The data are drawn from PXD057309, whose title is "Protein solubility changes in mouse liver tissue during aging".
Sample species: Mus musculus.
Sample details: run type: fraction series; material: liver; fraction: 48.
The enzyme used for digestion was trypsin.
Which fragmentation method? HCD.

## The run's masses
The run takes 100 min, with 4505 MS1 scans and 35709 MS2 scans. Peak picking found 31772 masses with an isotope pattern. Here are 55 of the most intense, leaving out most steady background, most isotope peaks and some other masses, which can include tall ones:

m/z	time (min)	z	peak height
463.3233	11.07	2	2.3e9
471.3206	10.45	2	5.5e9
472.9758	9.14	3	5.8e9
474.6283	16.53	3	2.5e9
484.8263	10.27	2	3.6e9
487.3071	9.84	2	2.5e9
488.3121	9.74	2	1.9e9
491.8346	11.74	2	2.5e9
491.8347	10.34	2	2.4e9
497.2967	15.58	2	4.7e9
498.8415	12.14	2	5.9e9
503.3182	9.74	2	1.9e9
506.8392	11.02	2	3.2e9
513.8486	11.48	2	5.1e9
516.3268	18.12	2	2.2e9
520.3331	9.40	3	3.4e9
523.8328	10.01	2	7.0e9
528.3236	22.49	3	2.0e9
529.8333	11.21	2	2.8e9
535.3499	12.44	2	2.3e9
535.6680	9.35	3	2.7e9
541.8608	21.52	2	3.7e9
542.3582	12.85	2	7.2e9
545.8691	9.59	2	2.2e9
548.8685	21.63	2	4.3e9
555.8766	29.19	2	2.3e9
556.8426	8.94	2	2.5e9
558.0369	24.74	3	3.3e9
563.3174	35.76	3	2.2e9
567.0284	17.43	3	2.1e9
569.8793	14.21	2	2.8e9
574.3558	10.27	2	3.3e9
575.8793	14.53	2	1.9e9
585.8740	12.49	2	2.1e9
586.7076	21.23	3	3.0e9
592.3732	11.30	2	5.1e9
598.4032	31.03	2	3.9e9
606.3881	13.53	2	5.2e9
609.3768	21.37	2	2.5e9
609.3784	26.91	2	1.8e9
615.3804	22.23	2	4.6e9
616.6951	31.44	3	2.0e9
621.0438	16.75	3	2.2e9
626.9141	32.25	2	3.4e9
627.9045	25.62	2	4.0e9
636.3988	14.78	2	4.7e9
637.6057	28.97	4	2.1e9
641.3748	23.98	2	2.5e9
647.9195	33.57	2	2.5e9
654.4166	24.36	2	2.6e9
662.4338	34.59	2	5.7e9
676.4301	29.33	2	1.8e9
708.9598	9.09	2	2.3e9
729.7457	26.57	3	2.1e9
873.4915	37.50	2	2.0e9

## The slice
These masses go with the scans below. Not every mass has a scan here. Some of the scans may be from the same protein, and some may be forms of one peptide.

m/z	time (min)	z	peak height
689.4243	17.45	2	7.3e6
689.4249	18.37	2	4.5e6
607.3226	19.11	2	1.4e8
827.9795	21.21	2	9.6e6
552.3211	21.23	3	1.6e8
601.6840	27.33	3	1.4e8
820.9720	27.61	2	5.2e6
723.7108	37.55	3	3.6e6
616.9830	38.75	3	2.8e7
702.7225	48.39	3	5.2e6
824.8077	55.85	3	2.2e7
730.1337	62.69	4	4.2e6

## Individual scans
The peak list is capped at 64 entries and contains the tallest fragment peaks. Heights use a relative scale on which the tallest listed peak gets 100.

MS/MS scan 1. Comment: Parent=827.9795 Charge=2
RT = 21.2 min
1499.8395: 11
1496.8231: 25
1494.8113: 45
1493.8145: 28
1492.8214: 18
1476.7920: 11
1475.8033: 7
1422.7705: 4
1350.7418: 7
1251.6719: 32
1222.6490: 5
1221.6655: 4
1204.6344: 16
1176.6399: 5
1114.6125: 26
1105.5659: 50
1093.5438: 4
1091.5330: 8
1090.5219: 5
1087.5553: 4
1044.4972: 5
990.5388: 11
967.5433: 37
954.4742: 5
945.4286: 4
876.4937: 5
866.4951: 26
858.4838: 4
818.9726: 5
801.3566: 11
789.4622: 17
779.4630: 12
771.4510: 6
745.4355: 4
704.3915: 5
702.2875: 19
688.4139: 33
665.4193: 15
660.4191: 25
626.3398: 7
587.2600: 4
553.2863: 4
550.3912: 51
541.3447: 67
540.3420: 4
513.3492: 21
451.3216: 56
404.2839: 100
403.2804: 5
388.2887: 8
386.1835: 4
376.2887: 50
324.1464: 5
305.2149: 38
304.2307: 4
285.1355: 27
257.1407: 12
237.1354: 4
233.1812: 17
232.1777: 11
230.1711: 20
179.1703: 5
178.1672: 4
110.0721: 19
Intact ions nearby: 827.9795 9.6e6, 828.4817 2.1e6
Fragment ions:
| m/z | ion |
|---|---|
| 451.3216 | y1 |
| 550.3912 | y2 |
| 665.4193 | y3 |
| 779.4630 | y4 |
| 866.4951 | y5 |
| 967.5433 | y6 |
| 1114.6125 | y7 |
| 1251.6719 | y8 |
| 626.3398 | y8++ |
| 404.2839 | b1 |
| 541.3447 | b2 |
| 688.4139 | b3 |
| 789.4622 | b4 |
| 876.4937 | b5 |
| 990.5388 | b6 |
| 1105.5659 | b7 |
| 553.2863 | b7++ |
| 1204.6344 | b8 |
| 771.4510 | b4-H2O |
| 858.4838 | b5-H2O |
| 1087.5553 | b7-H2O |
| 376.2887 | a1 |
| 513.3492 | a2 |
| 660.4191 | a3 |
| 1176.6399 | a8 |
| 818.9726 | precursor-H2O++ |
| 257.1407 | int. HF-CO |
| 285.1355 | int. HF |
| 386.1835 | int. HFT |
| 110.0721 | immonium H |
| 305.2149 | intact tag |
Assignment: (tmtpro)-VHFTSNDVK(tmtpro) [99%]
Protein: Coxsackievirus and adenovirus receptor homolog (Cxadr, P97792)

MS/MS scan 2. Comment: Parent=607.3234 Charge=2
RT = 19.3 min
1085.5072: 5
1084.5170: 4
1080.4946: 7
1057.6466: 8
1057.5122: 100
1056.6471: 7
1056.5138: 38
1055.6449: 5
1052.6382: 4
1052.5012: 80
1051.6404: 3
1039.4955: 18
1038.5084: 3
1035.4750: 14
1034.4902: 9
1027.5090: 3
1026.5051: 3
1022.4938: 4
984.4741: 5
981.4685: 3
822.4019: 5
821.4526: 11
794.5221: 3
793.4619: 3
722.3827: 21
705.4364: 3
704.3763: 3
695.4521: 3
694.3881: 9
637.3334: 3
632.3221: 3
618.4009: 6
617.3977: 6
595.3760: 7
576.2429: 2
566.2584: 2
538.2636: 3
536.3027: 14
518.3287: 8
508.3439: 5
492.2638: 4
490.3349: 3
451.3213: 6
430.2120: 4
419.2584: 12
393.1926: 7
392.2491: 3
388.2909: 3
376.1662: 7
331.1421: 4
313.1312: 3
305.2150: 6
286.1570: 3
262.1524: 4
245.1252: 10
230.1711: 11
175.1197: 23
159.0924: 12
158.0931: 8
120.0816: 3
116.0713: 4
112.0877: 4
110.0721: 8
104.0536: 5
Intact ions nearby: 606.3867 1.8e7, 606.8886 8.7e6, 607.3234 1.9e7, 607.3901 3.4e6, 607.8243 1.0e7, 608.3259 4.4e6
Fragment ions:
| m/z | ion |
|---|---|
| 175.1197 | y1 |
| 262.1524 | y2 |
| 393.1926 | y3 |
| 492.2638 | y4 |
| 822.4019 | y7 |
| 392.2491 | b1 |
| 536.3027 | b3 |
| 722.3827 | b4 |
| 821.4526 | b5 |
| 158.0931 | y1-NH3 |
| 245.1252 | y2-NH3 |
| 376.1662 | y3-NH3 |
| 704.3763 | b4-H2O |
| 694.3881 | a4 |
| 793.4619 | a5 |
| 313.1312 | int. GSW-H2O |
| 331.1421 | int. GSW |
| 430.2120 | int. GSWV |
| 104.0536 | immonium M |
| 112.0877 | immonium R-NH3 |
| 159.0924 | immonium W |
| 305.2150 | intact tag |
Assignment: (tmtpro)-SGSWVMSR [99%]
Protein: Flavin-containing monooxygenase 3 (Fmo3, P97501)

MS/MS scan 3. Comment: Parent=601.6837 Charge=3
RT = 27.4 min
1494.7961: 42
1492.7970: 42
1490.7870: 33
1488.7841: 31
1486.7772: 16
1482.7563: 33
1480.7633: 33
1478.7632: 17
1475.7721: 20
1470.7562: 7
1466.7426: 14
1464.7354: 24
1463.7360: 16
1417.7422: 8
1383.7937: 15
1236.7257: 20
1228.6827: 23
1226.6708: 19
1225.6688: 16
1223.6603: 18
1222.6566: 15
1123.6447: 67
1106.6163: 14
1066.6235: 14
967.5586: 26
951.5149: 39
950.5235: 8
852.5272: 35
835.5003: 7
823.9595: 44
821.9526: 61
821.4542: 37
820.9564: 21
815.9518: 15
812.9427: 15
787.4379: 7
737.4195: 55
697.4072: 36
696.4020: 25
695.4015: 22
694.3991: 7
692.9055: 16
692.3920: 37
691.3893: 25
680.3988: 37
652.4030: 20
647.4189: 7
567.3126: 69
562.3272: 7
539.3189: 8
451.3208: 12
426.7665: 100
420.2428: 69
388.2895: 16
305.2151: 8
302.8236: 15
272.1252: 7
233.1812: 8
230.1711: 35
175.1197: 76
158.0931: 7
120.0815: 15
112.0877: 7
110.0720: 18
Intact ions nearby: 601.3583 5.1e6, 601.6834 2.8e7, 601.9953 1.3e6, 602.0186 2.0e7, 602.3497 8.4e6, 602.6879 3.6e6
Fragment ions:
| m/z | ion |
|---|---|
| 175.1197 | y1 |
| 852.5272 | y5 |
| 426.7665 | y5++ |
| 967.5586 | y6 |
| 1066.6235 | y7 |
| 1123.6447 | y8 |
| 562.3272 | y8++ |
| 1236.7257 | y9 |
| 1383.7937 | y10 |
| 420.2428 | b1 |
| 567.3126 | b2 |
| 680.3988 | b3 |
| 737.4195 | b4 |
| 951.5149 | b6 |
| 158.0931 | y1-NH3 |
| 647.4189 | y3-NH3 |
| 835.5003 | y5-NH3 |
| 950.5235 | y6-NH3 |
| 1106.6163 | y8-NH3 |
| 539.3189 | a2 |
| 652.4030 | a3 |
| 272.1252 | int. GVD |
| 112.0877 | immonium R-NH3 |
| 120.0815 | immonium F |
| 305.2151 | intact tag |
Assignment: (tmtpro)-DFIGVDSTGK(tmtpro)R [99%]
Protein: Translation initiation factor eIF2B subunit gamma (Eif2b3, B1AUN2)

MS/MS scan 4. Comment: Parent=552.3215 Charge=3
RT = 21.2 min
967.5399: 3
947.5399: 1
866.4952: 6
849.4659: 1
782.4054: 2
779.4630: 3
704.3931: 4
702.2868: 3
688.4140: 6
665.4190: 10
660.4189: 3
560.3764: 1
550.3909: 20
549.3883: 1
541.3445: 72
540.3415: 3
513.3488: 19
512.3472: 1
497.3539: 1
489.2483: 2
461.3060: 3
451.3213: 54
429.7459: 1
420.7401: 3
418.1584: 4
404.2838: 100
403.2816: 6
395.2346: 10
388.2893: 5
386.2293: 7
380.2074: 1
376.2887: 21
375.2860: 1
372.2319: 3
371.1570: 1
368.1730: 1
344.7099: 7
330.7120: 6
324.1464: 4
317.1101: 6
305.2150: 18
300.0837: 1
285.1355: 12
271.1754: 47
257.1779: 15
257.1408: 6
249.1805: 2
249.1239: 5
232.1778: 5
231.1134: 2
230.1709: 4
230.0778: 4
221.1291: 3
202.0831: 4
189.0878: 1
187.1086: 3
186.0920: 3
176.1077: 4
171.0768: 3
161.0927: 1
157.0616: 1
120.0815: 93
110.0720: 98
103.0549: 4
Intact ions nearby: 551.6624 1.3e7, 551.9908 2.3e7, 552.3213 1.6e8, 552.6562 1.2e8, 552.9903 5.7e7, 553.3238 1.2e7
The same neutral mass as scan 1, in a different charge state and at about the same time. The peaks in common include that scan's b2, b3, y1, y2, y3, y4, y5 and y6.
Fragment ions:
| m/z | ion |
|---|---|
| 451.3213 | y1 |
| 550.3909 | y2 |
| 665.4190 | y3 |
| 779.4630 | y4 |
| 866.4952 | y5 |
| 967.5399 | y6 |
| 404.2838 | b1 |
| 541.3445 | b2 |
| 271.1754 | b2++ |
| 688.4140 | b3 |
| 344.7099 | b3++ |
| 395.2346 | b4++ |
| 849.4659 | y5-NH3 |
| 386.2293 | b4-H2O++ |
| 429.7459 | b5-H2O++ |
| 376.2887 | a1 |
| 513.3488 | a2 |
| 660.4189 | a3 |
| 161.0927 | int. TS-CO |
| 171.0768 | int. TS-H2O |
| 189.0878 | int. TS |
| 202.0831 | int. SN |
| 221.1291 | int. FT-CO |
| 230.0778 | int. ND |
| 231.1134 | int. FT-H2O |
| 249.1239 | int. FT |
| 257.1408 | int. HF-CO |
| 285.1355 | int. HF |
| 317.1101 | int. SND |
| 418.1584 | int. TSND |
| 110.0720 | immonium H |
| 120.0815 | immonium F |
| 305.2150 | intact tag |
Assignment: (tmtpro)-VHFTSNDVK(tmtpro) [99%]
Protein: Coxsackievirus and adenovirus receptor homolog (Cxadr, P97792)

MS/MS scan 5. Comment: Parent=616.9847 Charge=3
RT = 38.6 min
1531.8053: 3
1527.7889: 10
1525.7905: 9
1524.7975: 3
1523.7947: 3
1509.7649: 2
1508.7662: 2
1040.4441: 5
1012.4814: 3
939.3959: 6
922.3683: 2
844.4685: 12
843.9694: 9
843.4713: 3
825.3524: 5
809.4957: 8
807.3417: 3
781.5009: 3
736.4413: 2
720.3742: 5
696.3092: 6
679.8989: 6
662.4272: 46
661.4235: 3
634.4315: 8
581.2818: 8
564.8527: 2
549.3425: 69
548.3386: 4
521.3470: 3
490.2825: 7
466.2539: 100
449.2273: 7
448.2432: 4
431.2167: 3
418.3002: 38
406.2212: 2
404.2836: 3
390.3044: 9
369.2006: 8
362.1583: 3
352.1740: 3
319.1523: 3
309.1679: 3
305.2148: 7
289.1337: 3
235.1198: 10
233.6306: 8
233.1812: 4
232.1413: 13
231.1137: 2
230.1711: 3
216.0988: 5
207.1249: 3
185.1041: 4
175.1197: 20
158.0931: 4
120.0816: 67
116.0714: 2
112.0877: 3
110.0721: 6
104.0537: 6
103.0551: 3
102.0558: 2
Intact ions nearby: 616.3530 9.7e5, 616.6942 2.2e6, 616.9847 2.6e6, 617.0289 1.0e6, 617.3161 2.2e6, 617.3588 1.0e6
Fragment ions:
| m/z | ion |
|---|---|
| 175.1197 | y1 |
| 232.1413 | y2 |
| 369.2006 | y3 |
| 185.1041 | y3++ |
| 466.2539 | y4 |
| 233.6306 | y4++ |
| 581.2818 | y5 |
| 696.3092 | y6 |
| 825.3524 | y7 |
| 939.3959 | y8 |
| 1040.4441 | y9 |
| 418.3002 | b1 |
| 549.3425 | b2 |
| 662.4272 | b3 |
| 809.4957 | b4 |
| 158.0931 | y1-NH3 |
| 352.1740 | y3-NH3 |
| 448.2432 | y4-H2O |
| 449.2273 | y4-NH3 |
| 807.3417 | y7-H2O |
| 922.3683 | y8-NH3 |
| 390.3044 | a1 |
| 521.3470 | a2 |
| 634.4315 | a3 |
| 781.5009 | a4 |
| 207.1249 | int. PH-CO |
| 216.0988 | int. TN |
| 235.1198 | int. PH |
| 102.0558 | immonium E |
| 104.0537 | immonium M |
| 110.0721 | immonium H |
| 112.0877 | immonium R-NH3 |
| 120.0816 | immonium F |
| 305.2148 | intact tag |
Assignment: (tmtpro)-IMLFTNEDDPHGR [99%]
Protein: X-ray repair cross-complementing protein 6 (Xrcc6, P23475)

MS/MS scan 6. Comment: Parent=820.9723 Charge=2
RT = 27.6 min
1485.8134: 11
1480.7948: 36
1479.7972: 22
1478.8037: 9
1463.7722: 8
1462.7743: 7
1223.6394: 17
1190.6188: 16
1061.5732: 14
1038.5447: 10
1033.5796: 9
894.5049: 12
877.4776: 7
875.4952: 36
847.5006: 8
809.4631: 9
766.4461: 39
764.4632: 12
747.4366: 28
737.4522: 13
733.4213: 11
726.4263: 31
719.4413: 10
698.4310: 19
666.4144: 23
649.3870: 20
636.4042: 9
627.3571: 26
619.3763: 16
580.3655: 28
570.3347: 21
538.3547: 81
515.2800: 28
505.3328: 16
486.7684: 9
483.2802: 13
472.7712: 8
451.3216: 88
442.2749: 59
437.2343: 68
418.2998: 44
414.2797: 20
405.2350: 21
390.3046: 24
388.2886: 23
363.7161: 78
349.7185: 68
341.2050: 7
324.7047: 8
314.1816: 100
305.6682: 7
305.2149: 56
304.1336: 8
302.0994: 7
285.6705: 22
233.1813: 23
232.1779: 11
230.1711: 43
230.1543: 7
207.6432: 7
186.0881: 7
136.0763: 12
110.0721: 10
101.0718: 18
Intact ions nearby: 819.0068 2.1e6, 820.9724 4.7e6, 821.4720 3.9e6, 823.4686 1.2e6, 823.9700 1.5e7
Fragment ions:
| m/z | ion |
|---|---|
| 451.3216 | y1 |
| 580.3655 | y2 |
| 766.4461 | y3 |
| 894.5049 | y4 |
| 1223.6394 | y7 |
| 418.2998 | b1 |
| 505.3328 | b2 |
| 619.3763 | b3 |
| 747.4366 | b4 |
| 875.4952 | b5 |
| 1061.5732 | b6 |
| 1190.6188 | b7 |
| 877.4776 | y4-NH3 |
| 390.3046 | a1 |
| 719.4413 | a4 |
| 847.5006 | a5 |
| 1033.5796 | a6 |
| 101.0718 | immonium Q |
| 305.2149 | intact tag |
Assignment: (tmtpro)-LSNQQWEK(tmtpro) [99%]
Protein: Antigen-presenting glycoprotein CD1d1 (Cd1d1, P11609) (or a close relative)

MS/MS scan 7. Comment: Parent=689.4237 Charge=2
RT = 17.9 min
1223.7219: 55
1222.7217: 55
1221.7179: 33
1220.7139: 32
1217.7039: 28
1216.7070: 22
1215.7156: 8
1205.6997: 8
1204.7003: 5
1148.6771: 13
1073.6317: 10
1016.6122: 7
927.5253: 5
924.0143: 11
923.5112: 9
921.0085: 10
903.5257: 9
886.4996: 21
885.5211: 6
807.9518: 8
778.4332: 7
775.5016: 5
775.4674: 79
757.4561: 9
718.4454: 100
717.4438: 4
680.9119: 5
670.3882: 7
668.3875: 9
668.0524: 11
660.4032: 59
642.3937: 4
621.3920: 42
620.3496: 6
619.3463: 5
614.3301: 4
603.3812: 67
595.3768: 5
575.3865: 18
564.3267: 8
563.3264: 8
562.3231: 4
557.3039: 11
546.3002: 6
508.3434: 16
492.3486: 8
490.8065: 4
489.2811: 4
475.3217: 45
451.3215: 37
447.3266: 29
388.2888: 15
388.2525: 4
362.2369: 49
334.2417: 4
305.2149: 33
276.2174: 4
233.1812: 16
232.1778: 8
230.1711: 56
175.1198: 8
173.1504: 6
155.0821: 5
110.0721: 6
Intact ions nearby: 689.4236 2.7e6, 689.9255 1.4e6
Fragment ions:
| m/z | ion |
|---|---|
| 451.3215 | y1 |
| 508.3434 | y2 |
| 595.3768 | y3 |
| 557.3039 | b2 |
| 670.3882 | b3 |
| 927.5253 | b6 |
| 642.3937 | a3 |
| 680.9119 | precursor-NH3++ |
| 110.0721 | immonium H |
| 305.2149 | intact tag |
Assignment: (tmtpro)-HDILSGK(tmtpro) [85%]
Protein: Band 4.1-like protein 4B (Epb41l4b, Q9JMC8)

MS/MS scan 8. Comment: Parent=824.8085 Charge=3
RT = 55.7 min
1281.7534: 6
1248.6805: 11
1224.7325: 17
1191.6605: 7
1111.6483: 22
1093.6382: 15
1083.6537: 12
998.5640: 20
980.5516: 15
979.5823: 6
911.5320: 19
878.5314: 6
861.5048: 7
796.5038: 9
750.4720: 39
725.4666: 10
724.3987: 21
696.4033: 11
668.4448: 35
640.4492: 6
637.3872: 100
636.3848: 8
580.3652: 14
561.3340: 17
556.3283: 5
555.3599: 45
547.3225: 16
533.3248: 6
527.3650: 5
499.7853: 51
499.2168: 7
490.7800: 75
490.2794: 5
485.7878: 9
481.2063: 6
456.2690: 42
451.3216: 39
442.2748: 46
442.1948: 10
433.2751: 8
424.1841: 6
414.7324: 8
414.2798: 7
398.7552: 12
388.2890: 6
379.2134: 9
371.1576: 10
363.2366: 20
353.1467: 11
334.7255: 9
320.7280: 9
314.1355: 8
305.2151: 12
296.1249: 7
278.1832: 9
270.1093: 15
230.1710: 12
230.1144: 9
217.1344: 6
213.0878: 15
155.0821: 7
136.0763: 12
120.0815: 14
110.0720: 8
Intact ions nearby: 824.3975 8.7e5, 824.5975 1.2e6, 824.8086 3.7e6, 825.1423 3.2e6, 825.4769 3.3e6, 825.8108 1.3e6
Fragment ions:
| m/z | ion |
|---|---|
| 451.3216 | y1 |
| 580.3652 | y2 |
| 637.3872 | y3 |
| 750.4720 | y4 |
| 878.5314 | y5 |
| 979.5823 | y6 |
| 1191.6605 | y8 |
| 1248.6805 | y9 |
| 442.2748 | b1 |
| 555.3599 | b2 |
| 278.1832 | b2++ |
| 668.4448 | b3 |
| 334.7255 | b3++ |
| 725.4666 | b4 |
| 363.2366 | b4++ |
| 796.5038 | b5 |
| 398.7552 | b5++ |
| 911.5320 | b6 |
| 456.2690 | b6++ |
| 998.5640 | b7 |
| 499.7853 | b7++ |
| 1111.6483 | b8 |
| 556.3283 | b8++ |
| 1224.7325 | b9 |
| 1281.7534 | b10 |
| 861.5048 | y5-NH3 |
| 980.5516 | b7-H2O |
| 490.7800 | b7-H2O++ |
| 1093.6382 | b8-H2O |
| 547.3225 | b8-H2O++ |
| 414.2798 | a1 |
| 527.3650 | a2 |
| 640.4492 | a3 |
| 1083.6537 | a8 |
| 155.0821 | int. GP |
| 213.0878 | int. PD |
| 230.1144 | int. TQ |
| 270.1093 | int. GPD |
| 296.1249 | int. PDT-H2O |
| 314.1355 | int. PDT |
| 371.1576 | int. GPDT |
| 442.1948 | int. PDTQ |
| 110.0720 | immonium H |
| 305.2151 | intact tag |
Assignment: (tmtpro)-HLIGADSLIGPDTQIGEK(tmtpro) [99%]
Protein: Translation initiation factor eIF2B subunit gamma (Eif2b3, B1AUN2)

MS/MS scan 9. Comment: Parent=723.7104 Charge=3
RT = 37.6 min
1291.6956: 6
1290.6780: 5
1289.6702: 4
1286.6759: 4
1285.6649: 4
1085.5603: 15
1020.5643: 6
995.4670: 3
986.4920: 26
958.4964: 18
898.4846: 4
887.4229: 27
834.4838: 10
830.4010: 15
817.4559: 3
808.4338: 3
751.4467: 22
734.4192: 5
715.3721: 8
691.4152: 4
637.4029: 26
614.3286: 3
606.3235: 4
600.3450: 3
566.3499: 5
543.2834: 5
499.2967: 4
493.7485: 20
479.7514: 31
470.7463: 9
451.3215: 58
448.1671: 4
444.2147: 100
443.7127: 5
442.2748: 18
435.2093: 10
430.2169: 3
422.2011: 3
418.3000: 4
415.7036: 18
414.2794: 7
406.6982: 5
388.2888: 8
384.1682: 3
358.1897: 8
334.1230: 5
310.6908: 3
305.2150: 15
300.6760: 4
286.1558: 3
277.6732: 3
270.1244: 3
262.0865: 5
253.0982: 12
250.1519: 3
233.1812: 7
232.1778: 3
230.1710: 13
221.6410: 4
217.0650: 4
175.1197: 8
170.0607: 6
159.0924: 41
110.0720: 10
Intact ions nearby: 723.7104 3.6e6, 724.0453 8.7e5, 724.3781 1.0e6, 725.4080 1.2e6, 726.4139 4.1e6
Fragment ions:
| m/z | ion |
|---|---|
| 451.3215 | y1 |
| 637.4029 | y2 |
| 751.4467 | y3 |
| 898.4846 | y4 |
| 442.2748 | b1 |
| 221.6410 | b1++ |
| 499.2967 | b2 |
| 250.1519 | b2++ |
| 600.3450 | b3 |
| 300.6760 | b3++ |
| 715.3721 | b4 |
| 358.1897 | b4++ |
| 830.4010 | b5 |
| 415.7036 | b5++ |
| 887.4229 | b6 |
| 444.2147 | b6++ |
| 986.4920 | b7 |
| 493.7485 | b7++ |
| 1085.5603 | b8 |
| 543.2834 | b8++ |
| 310.6908 | y2-NH3++ |
| 734.4192 | y3-NH3 |
| 834.4838 | y4-CH4SO |
| 1020.5643 | y5-CH4SO |
| 406.6982 | b5-H2O++ |
| 435.2093 | b6-H2O++ |
| 414.2794 | a1 |
| 958.4964 | a7 |
| 262.0865 | int. M(ox)N |
| 286.1558 | int. VW |
| 334.1230 | int. WM(ox) |
| 448.1671 | int. WM(ox)N |
| 110.0720 | immonium H |
| 159.0924 | immonium W |
| 305.2150 | intact tag |
Assignment: (tmtpro)-HGTDDGVVWM(ox)NWK(tmtpro) [99%]
Protein: Fibrinogen beta chain (Fgb, Q8K0E8)

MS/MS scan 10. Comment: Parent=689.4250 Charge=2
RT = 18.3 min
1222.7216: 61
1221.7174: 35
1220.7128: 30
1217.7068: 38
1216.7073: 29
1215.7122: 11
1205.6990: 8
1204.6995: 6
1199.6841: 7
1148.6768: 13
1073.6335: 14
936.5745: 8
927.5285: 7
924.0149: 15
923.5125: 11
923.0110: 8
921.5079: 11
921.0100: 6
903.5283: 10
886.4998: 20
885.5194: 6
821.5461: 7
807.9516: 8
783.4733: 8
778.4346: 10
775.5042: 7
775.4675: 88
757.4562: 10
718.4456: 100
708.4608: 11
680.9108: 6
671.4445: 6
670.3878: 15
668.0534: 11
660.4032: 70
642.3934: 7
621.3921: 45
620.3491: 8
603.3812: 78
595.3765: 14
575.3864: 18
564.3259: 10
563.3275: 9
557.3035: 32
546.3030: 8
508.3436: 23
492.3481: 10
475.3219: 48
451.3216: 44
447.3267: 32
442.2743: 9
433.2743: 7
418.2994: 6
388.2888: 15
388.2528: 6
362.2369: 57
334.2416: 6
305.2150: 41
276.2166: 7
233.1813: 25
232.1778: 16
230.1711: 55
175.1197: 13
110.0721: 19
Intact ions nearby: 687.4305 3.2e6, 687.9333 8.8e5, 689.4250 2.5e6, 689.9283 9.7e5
Same precursor as scan 7 and at about the same time. The peaks in common include scan 7's b2, b3, b6, y1, y2 and y3.
Fragment ions:
| m/z | ion |
|---|---|
| 451.3216 | y1 |
| 508.3436 | y2 |
| 595.3765 | y3 |
| 708.4608 | y4 |
| 821.5461 | y5 |
| 936.5745 | y6 |
| 442.2743 | b1 |
| 557.3035 | b2 |
| 670.3878 | b3 |
| 783.4733 | b4 |
| 927.5285 | b6 |
| 642.3934 | a3 |
| 680.9108 | precursor-NH3++ |
| 110.0721 | immonium H |
| 305.2150 | intact tag |
Assignment: (tmtpro)-HDILSGK(tmtpro) [99%]
Protein: Band 4.1-like protein 4B (Epb41l4b, Q9JMC8)

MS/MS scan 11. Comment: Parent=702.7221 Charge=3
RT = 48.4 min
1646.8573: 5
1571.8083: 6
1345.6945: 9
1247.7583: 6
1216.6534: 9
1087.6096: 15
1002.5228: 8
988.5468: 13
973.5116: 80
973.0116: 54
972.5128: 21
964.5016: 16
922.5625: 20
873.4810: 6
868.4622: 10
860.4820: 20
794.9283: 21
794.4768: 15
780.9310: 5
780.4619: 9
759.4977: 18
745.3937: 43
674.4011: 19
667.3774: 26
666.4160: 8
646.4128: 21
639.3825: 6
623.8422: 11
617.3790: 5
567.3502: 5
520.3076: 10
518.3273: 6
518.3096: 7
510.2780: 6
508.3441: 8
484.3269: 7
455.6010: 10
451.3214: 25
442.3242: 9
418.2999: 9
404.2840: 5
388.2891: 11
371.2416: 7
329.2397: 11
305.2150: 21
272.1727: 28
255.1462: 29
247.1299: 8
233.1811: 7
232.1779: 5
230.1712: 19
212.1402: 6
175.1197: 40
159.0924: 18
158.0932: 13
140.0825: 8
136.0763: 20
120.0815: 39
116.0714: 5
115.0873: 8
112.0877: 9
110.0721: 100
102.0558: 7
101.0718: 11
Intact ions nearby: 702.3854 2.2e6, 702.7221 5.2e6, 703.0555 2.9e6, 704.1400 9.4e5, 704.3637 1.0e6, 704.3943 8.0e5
Fragment ions:
| m/z | ion |
|---|---|
| 175.1197 | y1 |
| 272.1727 | y2 |
| 371.2416 | y3 |
| 518.3096 | y4 |
| 617.3790 | y5 |
| 674.4011 | y6 |
| 860.4820 | y7 |
| 988.5468 | y8 |
| 1087.6096 | y9 |
| 1216.6534 | y10 |
| 1345.6945 | y11 |
| 518.3273 | b2 |
| 510.2780 | b6++ |
| 623.8422 | b8++ |
| 745.3937 | b10++ |
| 794.9283 | b11++ |
| 868.4622 | b12++ |
| 158.0932 | y1-NH3 |
| 255.1462 | y2-NH3 |
| 873.4810 | b5-NH3 |
| 1002.5228 | b6-NH3 |
| 1571.8083 | b11-NH3 |
| 101.0718 | immonium Q |
| 102.0558 | immonium E |
| 112.0877 | immonium R-NH3 |
| 120.0815 | immonium F |
| 159.0924 | immonium W |
| 305.2150 | intact tag |
Assignment: (tmtpro)-NVSREEVQWGVFVPR [99%]
Protein: WD repeat-containing protein 75 (Wdr75, Q3U821)

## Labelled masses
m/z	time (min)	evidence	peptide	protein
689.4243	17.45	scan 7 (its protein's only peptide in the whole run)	(tmtpro)-HDILSGK(tmtpro)	Epb41l4b (rests on one peptide)
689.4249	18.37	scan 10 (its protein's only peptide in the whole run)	(tmtpro)-HDILSGK(tmtpro)	Epb41l4b (rests on one peptide)
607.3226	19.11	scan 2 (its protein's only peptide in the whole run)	(tmtpro)-SGSWVMSR	Fmo3 (rests on one peptide)
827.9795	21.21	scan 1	(tmtpro)-VHFTSNDVK(tmtpro)	Cxadr
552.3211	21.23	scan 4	(tmtpro)-VHFTSNDVK(tmtpro)	Cxadr
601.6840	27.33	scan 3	(tmtpro)-DFIGVDSTGK(tmtpro)R	Eif2b3
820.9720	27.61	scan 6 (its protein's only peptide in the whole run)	(tmtpro)-LSNQQWEK(tmtpro)	Cd1d1 (or a close relative) (rests on one peptide)
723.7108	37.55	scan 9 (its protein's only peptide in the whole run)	(tmtpro)-HGTDDGVVWM(ox)NWK(tmtpro)	Fgb (rests on one peptide)
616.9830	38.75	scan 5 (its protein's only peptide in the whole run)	(tmtpro)-IMLFTNEDDPHGR	Xrcc6 (rests on one peptide)
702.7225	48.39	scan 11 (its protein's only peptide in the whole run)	(tmtpro)-NVSREEVQWGVFVPR	Wdr75 (rests on one peptide)
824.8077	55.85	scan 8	(tmtpro)-HLIGADSLIGPDTQIGEK(tmtpro)	Eif2b3
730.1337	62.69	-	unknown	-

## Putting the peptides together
- Scans 3 and 8: 2 peptides of Translation initiation factor eIF2B subunit gamma (Eif2b3, B1AUN2). These scans cover residues 156-166 and 350-367 of its 452 residues.